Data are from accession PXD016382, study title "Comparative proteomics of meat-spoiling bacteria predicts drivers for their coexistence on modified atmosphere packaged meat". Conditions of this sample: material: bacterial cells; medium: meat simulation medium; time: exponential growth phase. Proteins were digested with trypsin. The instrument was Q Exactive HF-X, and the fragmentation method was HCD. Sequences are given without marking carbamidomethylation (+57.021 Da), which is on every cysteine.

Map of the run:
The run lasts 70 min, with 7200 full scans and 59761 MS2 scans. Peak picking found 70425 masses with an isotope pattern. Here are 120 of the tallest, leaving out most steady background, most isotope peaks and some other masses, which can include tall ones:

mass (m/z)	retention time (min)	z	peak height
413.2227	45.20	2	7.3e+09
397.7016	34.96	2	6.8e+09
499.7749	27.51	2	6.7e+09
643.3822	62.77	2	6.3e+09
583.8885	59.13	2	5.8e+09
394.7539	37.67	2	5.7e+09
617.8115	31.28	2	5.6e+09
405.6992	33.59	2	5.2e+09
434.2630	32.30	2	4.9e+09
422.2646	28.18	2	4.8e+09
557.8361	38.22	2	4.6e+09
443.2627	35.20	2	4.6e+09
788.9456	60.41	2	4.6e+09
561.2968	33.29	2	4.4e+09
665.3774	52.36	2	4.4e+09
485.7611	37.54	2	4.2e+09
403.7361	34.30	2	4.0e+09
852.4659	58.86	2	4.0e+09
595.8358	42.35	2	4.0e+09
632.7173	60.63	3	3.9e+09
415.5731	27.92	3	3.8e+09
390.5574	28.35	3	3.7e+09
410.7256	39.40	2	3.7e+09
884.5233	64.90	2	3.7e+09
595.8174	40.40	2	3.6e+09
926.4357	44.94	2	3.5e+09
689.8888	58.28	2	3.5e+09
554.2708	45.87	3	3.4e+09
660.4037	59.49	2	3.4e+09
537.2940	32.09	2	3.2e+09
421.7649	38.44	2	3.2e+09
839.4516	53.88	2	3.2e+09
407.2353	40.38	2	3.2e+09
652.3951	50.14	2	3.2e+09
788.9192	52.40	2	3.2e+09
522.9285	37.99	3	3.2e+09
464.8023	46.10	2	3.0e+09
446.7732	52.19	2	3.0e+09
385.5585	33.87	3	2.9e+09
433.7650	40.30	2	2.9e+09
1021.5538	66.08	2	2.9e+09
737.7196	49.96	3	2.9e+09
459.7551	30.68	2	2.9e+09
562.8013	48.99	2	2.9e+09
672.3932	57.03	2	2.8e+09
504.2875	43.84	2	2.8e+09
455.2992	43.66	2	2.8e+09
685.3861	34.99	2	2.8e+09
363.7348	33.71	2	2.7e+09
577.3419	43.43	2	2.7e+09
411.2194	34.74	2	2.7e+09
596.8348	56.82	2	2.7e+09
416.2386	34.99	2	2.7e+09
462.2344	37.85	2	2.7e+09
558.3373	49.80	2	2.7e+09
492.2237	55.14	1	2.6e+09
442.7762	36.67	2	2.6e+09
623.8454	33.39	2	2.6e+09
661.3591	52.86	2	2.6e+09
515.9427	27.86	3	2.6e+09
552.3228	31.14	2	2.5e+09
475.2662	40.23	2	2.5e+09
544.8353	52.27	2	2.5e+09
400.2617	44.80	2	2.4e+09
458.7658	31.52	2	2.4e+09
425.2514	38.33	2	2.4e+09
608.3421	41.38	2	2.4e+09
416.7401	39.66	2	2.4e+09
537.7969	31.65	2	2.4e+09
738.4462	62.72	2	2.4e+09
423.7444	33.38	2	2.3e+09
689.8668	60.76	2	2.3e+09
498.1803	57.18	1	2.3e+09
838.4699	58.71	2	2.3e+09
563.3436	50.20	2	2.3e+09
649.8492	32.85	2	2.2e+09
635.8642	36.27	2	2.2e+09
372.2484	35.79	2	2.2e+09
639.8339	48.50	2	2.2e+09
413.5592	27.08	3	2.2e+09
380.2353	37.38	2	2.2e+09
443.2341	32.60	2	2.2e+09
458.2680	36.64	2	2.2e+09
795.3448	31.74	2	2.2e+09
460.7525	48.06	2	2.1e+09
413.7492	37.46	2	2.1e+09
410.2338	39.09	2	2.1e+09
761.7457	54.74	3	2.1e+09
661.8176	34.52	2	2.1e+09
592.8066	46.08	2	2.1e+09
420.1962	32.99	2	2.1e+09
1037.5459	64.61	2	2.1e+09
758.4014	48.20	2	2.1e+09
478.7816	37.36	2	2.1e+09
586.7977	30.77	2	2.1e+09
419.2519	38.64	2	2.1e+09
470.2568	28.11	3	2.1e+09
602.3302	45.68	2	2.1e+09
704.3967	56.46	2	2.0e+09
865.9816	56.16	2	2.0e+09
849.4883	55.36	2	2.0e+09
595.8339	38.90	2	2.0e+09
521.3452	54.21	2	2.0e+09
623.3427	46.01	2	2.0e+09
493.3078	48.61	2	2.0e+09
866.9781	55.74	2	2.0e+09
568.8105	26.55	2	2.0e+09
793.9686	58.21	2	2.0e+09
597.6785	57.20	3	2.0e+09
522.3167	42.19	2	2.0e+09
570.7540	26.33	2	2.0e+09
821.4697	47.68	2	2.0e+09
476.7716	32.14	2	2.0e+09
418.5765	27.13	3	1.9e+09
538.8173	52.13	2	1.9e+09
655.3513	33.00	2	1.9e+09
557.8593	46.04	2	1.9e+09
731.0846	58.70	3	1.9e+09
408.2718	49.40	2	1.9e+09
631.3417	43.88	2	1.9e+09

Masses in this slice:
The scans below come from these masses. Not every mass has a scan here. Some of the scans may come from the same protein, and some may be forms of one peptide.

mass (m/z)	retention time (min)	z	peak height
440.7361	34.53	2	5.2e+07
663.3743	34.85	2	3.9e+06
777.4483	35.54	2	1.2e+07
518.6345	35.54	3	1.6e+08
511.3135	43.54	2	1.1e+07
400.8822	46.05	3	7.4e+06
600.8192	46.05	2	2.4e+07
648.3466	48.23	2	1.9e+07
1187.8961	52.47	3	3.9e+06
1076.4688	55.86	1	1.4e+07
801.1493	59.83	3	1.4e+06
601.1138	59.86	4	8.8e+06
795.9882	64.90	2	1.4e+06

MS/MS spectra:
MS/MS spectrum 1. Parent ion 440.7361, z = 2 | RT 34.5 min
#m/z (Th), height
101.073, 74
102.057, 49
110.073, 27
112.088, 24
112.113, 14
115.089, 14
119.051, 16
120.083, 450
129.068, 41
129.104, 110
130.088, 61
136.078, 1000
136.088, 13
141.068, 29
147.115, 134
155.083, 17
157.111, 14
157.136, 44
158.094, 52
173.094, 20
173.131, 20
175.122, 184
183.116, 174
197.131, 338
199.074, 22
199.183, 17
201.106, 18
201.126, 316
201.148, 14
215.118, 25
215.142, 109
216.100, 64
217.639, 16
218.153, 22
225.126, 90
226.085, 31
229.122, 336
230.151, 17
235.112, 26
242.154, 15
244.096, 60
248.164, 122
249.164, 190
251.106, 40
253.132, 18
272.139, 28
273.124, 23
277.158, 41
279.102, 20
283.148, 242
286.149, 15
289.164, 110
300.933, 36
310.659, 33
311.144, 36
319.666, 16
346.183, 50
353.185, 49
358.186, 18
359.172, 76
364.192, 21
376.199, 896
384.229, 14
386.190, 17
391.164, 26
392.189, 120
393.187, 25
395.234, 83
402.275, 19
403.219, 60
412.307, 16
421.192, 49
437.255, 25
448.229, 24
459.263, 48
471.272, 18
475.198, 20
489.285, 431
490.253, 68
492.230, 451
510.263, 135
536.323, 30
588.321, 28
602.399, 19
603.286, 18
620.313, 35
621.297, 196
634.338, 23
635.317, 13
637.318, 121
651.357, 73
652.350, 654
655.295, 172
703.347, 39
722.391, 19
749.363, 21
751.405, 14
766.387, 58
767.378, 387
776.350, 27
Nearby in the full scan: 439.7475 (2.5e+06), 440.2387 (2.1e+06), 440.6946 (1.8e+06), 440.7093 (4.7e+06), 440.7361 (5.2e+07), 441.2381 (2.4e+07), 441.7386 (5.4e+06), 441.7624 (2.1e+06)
ID: LDYISGGR
Confidence: 99%
Alternative assignments: none
Annotated peaks:
* 112.088 = imm R-NH3
* 136.078 = imm Y
* 157.111 = y1-H2O
* 158.094 = y1-NH3
* 175.122 = y1
* 201.126 = a2
* 215.118 = y2-NH3
* 229.122 = b2
* 249.164 = YI-CO internal
* 251.106 = DY-CO internal
* 272.139 = y3-NH3
* 277.158 = YI internal
* 279.102 = DY internal
* 289.164 = y3
* 358.186 = y4-H2O
* 359.172 = y4-NH3
* 364.192 = a3
* 376.199 = y4
* 392.189 = b3
* 471.272 = y5-H2O
* 489.285 = y5
* 634.338 = y6-H2O
* 635.317 = y6-NH3
* 652.350 = y6
* 749.363 = y7-H2O
* 767.378 = y7

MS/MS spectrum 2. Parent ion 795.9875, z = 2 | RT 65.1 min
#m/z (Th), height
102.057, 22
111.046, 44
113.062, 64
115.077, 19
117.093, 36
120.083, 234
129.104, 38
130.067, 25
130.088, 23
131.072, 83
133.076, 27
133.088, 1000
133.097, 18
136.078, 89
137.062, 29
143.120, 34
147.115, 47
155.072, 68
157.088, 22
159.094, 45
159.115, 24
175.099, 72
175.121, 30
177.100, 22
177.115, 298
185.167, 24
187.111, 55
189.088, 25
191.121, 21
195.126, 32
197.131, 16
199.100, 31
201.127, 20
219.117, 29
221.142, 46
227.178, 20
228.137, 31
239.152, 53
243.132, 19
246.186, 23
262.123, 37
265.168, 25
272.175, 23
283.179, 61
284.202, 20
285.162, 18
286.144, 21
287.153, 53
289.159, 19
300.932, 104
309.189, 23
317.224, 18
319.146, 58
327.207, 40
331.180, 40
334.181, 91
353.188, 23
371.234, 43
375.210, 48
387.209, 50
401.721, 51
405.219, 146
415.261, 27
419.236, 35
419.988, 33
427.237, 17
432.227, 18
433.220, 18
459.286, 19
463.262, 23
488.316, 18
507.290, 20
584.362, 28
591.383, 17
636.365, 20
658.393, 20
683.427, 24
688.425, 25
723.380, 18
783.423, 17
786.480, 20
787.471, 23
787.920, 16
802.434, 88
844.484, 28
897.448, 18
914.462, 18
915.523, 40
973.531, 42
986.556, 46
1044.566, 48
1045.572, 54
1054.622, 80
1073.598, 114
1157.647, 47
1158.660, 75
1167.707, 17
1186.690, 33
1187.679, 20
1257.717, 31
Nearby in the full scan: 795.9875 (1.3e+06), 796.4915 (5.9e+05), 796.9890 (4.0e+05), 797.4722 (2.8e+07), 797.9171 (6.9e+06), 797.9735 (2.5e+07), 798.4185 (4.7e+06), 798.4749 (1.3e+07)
ID: unassigned

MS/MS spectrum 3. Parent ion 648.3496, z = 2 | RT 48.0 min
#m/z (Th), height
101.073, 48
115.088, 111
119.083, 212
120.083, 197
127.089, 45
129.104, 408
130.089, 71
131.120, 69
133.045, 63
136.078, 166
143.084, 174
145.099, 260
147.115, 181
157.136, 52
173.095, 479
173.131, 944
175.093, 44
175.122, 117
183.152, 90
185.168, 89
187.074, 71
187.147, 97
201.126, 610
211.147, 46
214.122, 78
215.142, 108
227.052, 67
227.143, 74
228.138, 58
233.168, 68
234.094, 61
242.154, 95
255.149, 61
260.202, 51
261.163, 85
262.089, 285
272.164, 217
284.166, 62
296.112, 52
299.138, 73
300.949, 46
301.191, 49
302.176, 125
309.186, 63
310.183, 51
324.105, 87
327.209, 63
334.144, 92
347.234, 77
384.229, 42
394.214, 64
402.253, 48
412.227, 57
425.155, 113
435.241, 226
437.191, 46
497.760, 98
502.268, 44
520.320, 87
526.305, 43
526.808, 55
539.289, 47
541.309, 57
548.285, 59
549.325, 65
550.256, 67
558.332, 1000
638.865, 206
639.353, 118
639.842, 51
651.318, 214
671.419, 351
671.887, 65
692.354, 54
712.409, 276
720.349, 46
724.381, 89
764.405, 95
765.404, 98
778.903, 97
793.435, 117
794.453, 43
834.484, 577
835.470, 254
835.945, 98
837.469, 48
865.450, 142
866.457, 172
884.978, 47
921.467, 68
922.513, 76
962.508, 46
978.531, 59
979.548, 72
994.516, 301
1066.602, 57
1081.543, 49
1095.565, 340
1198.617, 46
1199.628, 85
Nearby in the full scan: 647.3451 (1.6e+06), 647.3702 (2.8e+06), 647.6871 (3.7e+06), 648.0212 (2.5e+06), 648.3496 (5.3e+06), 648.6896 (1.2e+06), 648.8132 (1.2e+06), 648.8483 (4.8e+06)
ID: SLTCYLPNSIK
Confidence: 99%
Alternative assignments: none
Annotated peaks:
* 129.104 = y1-H2O
* 130.089 = y1-NH3
* 133.045 = imm C(cam)
* 136.078 = imm Y
* 147.115 = y1
* 173.131 = a2
* 201.126 = b2
* 260.202 = y2
* 284.166 = b3-H2O
* 299.138 = PNS internal
* 302.176 = b3
* 327.209 = y6-H2O++
* 347.234 = y3
* 412.227 = LPNS internal
* 425.155 = TCY internal
* 437.191 = CYL internal
* 497.760 = y8++
* 541.309 = y5-NH3
* 548.285 = y9++
* 558.332 = y5
* 671.419 = y6
* 720.349 = b6-H2O
* 834.484 = y7
* 994.516 = y8
* 1095.565 = y9
Likely co-fragmented peptide: TAVLGGDKGYITITDYPR, 3+, precursor 647.35. Ions: b2 173.095, y1 175.122, b3 272.164, y3 435.241, y5 651.318, y6 764.405, y7 865.450, b10 962.508

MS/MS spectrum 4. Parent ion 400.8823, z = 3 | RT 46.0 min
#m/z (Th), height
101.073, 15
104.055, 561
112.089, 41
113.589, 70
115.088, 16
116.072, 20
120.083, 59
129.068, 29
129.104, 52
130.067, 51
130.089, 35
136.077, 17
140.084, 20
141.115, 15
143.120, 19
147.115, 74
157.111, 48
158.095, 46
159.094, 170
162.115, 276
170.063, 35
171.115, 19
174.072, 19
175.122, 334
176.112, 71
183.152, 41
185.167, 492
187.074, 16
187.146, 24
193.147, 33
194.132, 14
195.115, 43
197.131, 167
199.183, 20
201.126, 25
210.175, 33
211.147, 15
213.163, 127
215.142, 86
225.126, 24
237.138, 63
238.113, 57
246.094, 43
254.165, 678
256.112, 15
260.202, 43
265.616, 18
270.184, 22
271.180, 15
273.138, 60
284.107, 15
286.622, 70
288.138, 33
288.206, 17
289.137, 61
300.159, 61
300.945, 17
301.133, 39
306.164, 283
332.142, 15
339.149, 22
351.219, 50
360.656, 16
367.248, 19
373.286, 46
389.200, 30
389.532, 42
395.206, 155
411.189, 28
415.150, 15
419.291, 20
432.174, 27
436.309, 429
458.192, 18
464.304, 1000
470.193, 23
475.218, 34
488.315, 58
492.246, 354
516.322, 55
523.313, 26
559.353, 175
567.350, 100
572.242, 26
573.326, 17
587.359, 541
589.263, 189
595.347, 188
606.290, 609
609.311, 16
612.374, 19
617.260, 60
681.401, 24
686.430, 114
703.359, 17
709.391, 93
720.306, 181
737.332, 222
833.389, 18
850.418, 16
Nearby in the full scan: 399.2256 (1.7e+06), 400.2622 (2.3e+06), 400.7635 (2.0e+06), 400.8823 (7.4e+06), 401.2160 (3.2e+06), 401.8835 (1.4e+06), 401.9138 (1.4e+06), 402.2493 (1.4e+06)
ID: RPPLMNWMR
Confidence: 99%
Alternative assignments: none
Annotated peaks:
* 104.055 = imm M
* 112.089 = imm R-NH3
* 157.111 = y1-H2O
* 158.095 = y1-NH3
* 159.094 = imm W
* 175.122 = y1
* 176.112 = b3++
* 183.152 = PL-CO internal
* 195.115 = PP internal
* 211.147 = PL internal
* 237.138 = b2-NH3
* 238.113 = y3-NH3++
* 246.094 = MN internal
* 254.165 = b2
* 273.138 = NW-CO internal
* 289.137 = y2-NH3
* 301.133 = NW internal
* 306.164 = y2
* 351.219 = b3
* 360.656 = y5-NH3++
* 395.206 = prec-NH3+++
* 432.174 = MNW internal
* 436.309 = a4
* 464.304 = b4
* 475.218 = y3-NH3
* 492.246 = y3
* 567.350 = a5
* 589.263 = y4-NH3
* 595.347 = b5
* 606.290 = y4
* 681.401 = a6
* 709.391 = b6
* 720.306 = y5-NH3
* 737.332 = y5
* 833.389 = y6-NH3
* 850.418 = y6

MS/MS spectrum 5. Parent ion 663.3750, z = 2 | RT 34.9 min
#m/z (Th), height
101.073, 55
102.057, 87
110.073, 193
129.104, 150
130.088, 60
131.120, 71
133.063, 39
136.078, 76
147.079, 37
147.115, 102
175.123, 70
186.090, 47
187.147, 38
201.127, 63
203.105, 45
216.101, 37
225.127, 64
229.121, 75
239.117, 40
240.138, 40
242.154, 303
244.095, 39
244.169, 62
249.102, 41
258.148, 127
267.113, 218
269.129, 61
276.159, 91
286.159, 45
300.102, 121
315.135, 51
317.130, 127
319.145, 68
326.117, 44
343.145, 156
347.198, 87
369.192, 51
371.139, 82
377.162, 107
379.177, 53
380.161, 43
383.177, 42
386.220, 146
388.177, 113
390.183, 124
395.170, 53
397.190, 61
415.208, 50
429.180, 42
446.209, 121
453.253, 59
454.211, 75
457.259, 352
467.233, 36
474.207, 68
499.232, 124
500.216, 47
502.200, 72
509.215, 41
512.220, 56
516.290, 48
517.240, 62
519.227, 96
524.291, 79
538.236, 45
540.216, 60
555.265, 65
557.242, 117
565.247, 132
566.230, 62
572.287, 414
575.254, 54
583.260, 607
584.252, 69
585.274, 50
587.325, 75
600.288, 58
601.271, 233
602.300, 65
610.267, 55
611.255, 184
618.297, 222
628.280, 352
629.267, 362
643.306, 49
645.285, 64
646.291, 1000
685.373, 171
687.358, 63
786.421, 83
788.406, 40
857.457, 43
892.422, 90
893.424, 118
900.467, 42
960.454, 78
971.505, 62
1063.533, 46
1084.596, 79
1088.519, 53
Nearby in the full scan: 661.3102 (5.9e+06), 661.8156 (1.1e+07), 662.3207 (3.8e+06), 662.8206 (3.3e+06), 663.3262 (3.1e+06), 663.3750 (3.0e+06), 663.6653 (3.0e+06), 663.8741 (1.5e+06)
ID: IQINGNVAKPSAN
Confidence: 60%
Alternative assignments: none
Annotated peaks:
* 101.073 = imm Q
* 133.063 = y1
* 186.090 = y2-H2O
* 225.127 = b2-NH3
* 242.154 = b2
* 516.290 = y5
* 587.325 = y6
* 857.457 = y9
* 971.505 = y10
* 1084.596 = y11

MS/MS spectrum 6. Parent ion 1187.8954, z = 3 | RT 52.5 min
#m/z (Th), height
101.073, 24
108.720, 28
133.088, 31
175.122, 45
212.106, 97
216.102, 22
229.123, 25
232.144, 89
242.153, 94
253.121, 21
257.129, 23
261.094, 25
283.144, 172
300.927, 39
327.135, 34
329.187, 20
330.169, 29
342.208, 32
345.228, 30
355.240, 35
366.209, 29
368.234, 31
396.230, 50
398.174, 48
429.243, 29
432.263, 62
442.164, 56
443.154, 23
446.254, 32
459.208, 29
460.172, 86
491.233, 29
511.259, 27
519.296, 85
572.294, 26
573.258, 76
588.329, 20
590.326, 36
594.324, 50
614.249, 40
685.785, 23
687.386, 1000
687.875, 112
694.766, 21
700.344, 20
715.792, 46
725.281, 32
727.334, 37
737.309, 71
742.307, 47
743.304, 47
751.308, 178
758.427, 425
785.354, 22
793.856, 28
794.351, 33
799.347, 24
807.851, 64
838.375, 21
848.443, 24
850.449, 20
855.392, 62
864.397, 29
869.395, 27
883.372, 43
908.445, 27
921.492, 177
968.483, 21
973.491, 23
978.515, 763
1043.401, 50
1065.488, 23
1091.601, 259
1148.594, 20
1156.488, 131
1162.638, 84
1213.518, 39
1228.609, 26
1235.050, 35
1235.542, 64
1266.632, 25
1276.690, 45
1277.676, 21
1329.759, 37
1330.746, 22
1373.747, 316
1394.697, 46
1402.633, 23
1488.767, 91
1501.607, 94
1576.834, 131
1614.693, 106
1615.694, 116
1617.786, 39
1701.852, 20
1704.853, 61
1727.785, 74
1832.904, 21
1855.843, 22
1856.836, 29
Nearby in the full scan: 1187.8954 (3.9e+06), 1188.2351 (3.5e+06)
ID: MENEELHCIGCGAIIQSEDPNALGYAPASSLGR at M+2
Confidence: 98%
Alternative assignments: none
Annotated peaks:
* 101.073 = imm Q
* 175.122 = y1
* 212.106 = PN internal
* 216.102 = QS internal
* 232.144 = y2
* 242.153 = IQ internal
* 261.094 = b2
* 283.144 = PNA internal
* 327.135 = DPN internal
* 329.187 = IQS internal
* 345.228 = y3
* 355.240 = IIQ internal
* 396.230 = PNAL internal
* 398.174 = DPNA internal
* 432.263 = y4
* 460.172 = QSED internal
* 519.296 = y5
* 687.386 = y7
* 715.792 = b12++
* 742.307 = b13-H2O++
* 751.308 = b13++
* 758.427 = y8
* 807.851 = b14++
* 855.392 = b15-H2O++
* 864.397 = b15++
* 883.372 = b7
* 908.445 = y18-NH3++
* 921.492 = y9
* 973.491 = y19++
* 978.515 = y10
* 1043.401 = b8
* 1091.601 = y11
* 1156.488 = b9
* 1162.638 = y12
* 1213.518 = b10
* 1235.050 = b22++
* 1235.542 = b22++ M+1
* 1276.690 = y13
* 1373.747 = y14
* 1488.767 = y15
* 1501.607 = b13
* 1614.693 = b14
* 1615.694 = b14 M+1
* 1704.853 = y17
* 1727.785 = b15
* 1832.904 = y18
* 1855.843 = b16
* 1856.836 = b16 M+1

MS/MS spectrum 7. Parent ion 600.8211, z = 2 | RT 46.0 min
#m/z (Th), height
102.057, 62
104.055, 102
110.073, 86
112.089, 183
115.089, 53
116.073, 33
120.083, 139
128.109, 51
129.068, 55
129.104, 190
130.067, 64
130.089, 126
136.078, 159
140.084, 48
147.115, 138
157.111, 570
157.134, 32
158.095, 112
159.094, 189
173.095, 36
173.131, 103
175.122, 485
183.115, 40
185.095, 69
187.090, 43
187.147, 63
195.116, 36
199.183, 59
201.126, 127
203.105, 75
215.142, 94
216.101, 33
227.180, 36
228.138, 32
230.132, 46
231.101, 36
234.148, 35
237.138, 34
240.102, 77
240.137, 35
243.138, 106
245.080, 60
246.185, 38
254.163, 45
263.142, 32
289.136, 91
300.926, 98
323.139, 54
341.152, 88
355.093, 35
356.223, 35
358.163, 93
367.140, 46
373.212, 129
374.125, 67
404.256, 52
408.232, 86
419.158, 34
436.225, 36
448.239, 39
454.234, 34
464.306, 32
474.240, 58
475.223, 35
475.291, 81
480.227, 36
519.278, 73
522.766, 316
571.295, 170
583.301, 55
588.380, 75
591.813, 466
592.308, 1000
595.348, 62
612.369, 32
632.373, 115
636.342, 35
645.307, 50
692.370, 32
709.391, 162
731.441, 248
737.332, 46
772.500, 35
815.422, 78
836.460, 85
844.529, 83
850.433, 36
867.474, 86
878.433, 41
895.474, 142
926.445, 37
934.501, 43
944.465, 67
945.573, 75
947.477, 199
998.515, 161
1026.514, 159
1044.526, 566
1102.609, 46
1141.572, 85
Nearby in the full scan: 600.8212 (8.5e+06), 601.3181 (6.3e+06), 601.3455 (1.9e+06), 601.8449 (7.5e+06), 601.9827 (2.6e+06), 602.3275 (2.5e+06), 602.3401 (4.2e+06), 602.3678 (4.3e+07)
The same neutral mass as scan 4, at another charge and at about the same time. Shared peaks include scan 4's b2, b4, b5, b6, y1 and y5.
ID: RPPLMNWMR
Confidence: 99%
Alternative assignments: none
Annotated peaks:
* 104.055 = imm M
* 112.089 = imm R-NH3
* 157.111 = y1-H2O
* 158.095 = y1-NH3
* 159.094 = imm W
* 175.122 = y1
* 195.116 = PP internal
* 237.138 = b2-NH3
* 254.163 = b2
* 289.136 = y2-NH3
* 448.239 = b7++
* 464.306 = b4
* 474.240 = y7++
* 475.223 = y3-NH3
* 522.766 = y8++
* 591.813 = prec-H2O++
* 592.308 = prec-NH3++
* 595.348 = b5
* 692.370 = b6-NH3
* 709.391 = b6
* 737.332 = y5
* 867.474 = a7
* 895.474 = b7
* 947.477 = y7
* 998.515 = a8
* 1026.514 = b8
* 1044.526 = y8

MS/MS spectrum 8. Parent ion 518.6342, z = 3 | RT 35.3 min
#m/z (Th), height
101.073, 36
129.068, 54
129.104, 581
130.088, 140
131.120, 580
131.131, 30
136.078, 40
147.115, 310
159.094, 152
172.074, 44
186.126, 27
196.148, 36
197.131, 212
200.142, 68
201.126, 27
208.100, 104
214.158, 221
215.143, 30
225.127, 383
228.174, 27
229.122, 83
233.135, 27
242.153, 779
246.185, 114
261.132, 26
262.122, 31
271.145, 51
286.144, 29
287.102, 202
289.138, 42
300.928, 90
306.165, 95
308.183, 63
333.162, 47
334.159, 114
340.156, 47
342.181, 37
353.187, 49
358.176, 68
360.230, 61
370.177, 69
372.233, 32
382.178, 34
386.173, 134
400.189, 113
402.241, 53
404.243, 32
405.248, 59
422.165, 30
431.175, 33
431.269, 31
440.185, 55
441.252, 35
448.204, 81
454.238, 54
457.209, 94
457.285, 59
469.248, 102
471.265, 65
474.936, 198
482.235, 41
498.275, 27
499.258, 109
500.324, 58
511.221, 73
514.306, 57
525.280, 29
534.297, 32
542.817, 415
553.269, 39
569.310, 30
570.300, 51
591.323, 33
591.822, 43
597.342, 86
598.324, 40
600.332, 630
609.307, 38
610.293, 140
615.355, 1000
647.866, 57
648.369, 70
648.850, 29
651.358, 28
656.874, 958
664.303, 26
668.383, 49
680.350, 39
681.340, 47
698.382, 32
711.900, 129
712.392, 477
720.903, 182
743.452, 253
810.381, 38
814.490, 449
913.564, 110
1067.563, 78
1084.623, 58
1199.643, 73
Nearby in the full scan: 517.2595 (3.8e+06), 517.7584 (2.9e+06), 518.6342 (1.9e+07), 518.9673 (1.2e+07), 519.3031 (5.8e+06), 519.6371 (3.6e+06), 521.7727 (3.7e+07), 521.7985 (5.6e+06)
ID: IQIN[+0.9840]GNVAKPSANVK
Confidence: 99%
Alternative assignments: none
Annotated peaks:
* 101.073 = imm Q
* 129.104 = y1-H2O
* 130.088 = y1-NH3
* 147.115 = y1
* 172.074 = GN internal
* 200.142 = AK internal
* 201.126 = IN[+0.9840]-CO internal
* 214.158 = a2
* 225.127 = b2-NH3
* 228.174 = y2-H2O
* 229.122 = IN[+0.9840] internal
* 242.153 = b2
* 246.185 = y2
* 271.145 = GNV internal
* 286.144 = IN[+0.9840]G internal
* 287.102 = N[+0.9840]GN internal
* 308.183 = y6++
* 342.181 = GNVA internal
* 360.230 = y3
* 370.177 = PSAN internal
* 372.233 = y7++
* 386.173 = N[+0.9840]GNV internal
* 400.189 = IN[+0.9840]GN internal
* 431.269 = y4
* 457.285 = y9++
* 469.248 = PSANV internal
* 514.306 = y10++
* 542.817 = y11++
* 591.323 = y12-H2O++
* 591.822 = y12-NH3++
* 597.342 = y6-H2O
* 598.324 = y6-NH3
* 600.332 = y12++
* 615.355 = y6
* 647.866 = y13-H2O++
* 648.369 = y13-H2O++ M+1
* 656.874 = y13++
* 711.900 = y14-H2O++
* 712.392 = y14-NH3++
* 720.903 = y14++
* 743.452 = y7
* 814.490 = y8
* 913.564 = y9
* 1084.623 = y11

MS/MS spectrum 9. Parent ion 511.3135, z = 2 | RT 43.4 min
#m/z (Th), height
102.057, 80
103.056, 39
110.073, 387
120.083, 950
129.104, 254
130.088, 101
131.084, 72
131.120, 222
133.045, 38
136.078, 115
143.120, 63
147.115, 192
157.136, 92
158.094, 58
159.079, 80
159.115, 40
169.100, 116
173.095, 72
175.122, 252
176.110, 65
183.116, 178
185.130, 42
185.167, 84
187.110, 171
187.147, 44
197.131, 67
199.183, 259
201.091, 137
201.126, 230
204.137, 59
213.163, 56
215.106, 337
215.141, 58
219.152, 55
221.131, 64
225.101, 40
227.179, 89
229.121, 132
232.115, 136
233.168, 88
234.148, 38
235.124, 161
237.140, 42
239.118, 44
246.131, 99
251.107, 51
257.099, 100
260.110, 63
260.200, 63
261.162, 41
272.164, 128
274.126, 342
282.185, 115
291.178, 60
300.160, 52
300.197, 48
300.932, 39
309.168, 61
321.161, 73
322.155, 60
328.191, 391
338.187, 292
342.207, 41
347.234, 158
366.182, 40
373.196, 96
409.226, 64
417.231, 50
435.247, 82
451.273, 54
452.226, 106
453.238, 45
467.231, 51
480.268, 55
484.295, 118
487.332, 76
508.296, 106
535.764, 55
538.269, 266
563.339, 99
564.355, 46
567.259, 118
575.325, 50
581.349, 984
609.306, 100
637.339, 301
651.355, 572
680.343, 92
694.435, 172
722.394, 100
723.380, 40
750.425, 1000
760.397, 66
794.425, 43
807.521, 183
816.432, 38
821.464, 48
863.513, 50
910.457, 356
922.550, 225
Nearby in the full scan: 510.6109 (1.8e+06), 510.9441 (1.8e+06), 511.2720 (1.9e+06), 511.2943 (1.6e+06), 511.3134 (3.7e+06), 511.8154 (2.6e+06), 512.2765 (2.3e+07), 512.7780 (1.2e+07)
ID: VDLLPHSLK
Confidence: 99%
Alternative assignments: none
Annotated peaks:
* 110.073 = imm H
* 129.104 = y1-H2O
* 130.088 = y1-NH3
* 147.115 = y1
* 187.110 = a2
* 215.106 = b2
* 260.200 = y2
* 291.178 = y5++
* 300.197 = a3
* 322.155 = PHS internal
* 328.191 = b3
* 342.207 = DLL internal
* 347.234 = y3
* 484.295 = y4
* 563.339 = y5-H2O
* 581.349 = y5
* 694.435 = y6
* 807.521 = y7
* 922.550 = y8
Likely co-fragmented peptide: ICVLAEYR, 2+, precursor 512.28. Ions: y1 175.122, b2 274.126, y2 338.187, b3 373.196, y3 467.231, y4 538.269, y5 651.355, y6 750.425, y7 910.457

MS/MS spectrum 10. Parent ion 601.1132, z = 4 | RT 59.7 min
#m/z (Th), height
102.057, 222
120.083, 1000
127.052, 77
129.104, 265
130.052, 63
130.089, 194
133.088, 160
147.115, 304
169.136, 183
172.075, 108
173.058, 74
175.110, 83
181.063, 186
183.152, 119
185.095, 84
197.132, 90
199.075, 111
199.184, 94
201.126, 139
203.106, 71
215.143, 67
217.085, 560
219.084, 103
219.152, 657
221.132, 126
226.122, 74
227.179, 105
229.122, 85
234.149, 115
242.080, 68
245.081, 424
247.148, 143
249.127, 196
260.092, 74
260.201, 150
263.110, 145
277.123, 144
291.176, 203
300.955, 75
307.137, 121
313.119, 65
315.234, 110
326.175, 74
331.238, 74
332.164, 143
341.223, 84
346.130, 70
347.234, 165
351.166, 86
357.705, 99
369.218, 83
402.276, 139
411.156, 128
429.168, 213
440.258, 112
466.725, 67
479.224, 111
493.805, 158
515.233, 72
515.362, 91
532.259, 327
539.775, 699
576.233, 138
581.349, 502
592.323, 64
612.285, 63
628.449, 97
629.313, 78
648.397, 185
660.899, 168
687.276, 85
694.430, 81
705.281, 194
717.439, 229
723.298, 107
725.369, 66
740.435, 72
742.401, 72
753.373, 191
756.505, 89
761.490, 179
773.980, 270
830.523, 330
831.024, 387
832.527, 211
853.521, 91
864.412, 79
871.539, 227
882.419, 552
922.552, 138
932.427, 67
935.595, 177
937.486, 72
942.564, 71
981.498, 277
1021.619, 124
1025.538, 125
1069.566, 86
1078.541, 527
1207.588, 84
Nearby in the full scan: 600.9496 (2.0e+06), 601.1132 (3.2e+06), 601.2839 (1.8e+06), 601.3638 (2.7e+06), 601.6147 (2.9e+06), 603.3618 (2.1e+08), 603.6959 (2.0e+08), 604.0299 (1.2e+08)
Compared with scan 9, this peptide measures about 1379.81 Da heavier. Shared peaks include scan 9's y1, y2, y3, y5, y5++, y6 and y8.
ID: FVGNNPILLLGNKVDLLPHSLK
Confidence: 99%
Alternative assignments: none
Annotated peaks:
* 120.083 = imm F
* 129.104 = y1-H2O
* 130.089 = y1-NH3
* 147.115 = y1
* 219.152 = a2
* 247.148 = b2
* 260.201 = y2
* 291.176 = y5++
* 347.234 = y3
* 515.233 = b5-NH3
* 532.259 = b5
* 581.349 = y5
* 612.285 = b6-NH3
* 629.313 = b6
* 660.899 = y12++
* 694.430 = y6
* 717.439 = y13++
* 725.369 = b7-NH3
* 742.401 = b7
* 773.980 = y14++
* 830.523 = y15++
* 831.024 = y15++ M+1
* 922.552 = y8
* 935.595 = y17++
* 1021.619 = y9

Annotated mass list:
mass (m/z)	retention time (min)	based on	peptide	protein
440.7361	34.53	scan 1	LDYISGGR	yqeH
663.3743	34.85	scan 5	IQINGNVAKPSAN (uncertain)	hslR, if the peptide is right
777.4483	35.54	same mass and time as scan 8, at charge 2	IQIN[+0.9840]GNVAKPSANVK	hslR
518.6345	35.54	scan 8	IQIN[+0.9840]GNVAKPSANVK	hslR
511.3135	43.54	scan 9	VDLLPHSLK	yqeH
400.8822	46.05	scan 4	RPPLMNWMR	yqeH
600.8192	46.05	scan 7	RPPLMNWMR	yqeH
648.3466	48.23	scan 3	SLTCYLPNSIK	yqeH
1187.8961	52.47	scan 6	MENEELHCIGCGAIIQSEDPNALGYAPASSLGR at M+2	yqeH
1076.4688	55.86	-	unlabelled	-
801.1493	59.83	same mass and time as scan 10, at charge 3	FVGNNPILLLGNKVDLLPHSLK	yqeH
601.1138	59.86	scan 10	FVGNNPILLLGNKVDLLPHSLK	yqeH
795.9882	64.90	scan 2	unlabelled	-

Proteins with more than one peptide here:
- Scans 1, 3, 4, 6, 7, 9 and 10: 6 peptides of Potassium-dependent GTPase involved in ribosome 30S assembly (yqeH, A0A1D2KYZ3). These scans cover residues 1-33, 94-124, 266-273 and 275-285 of its 366 residues.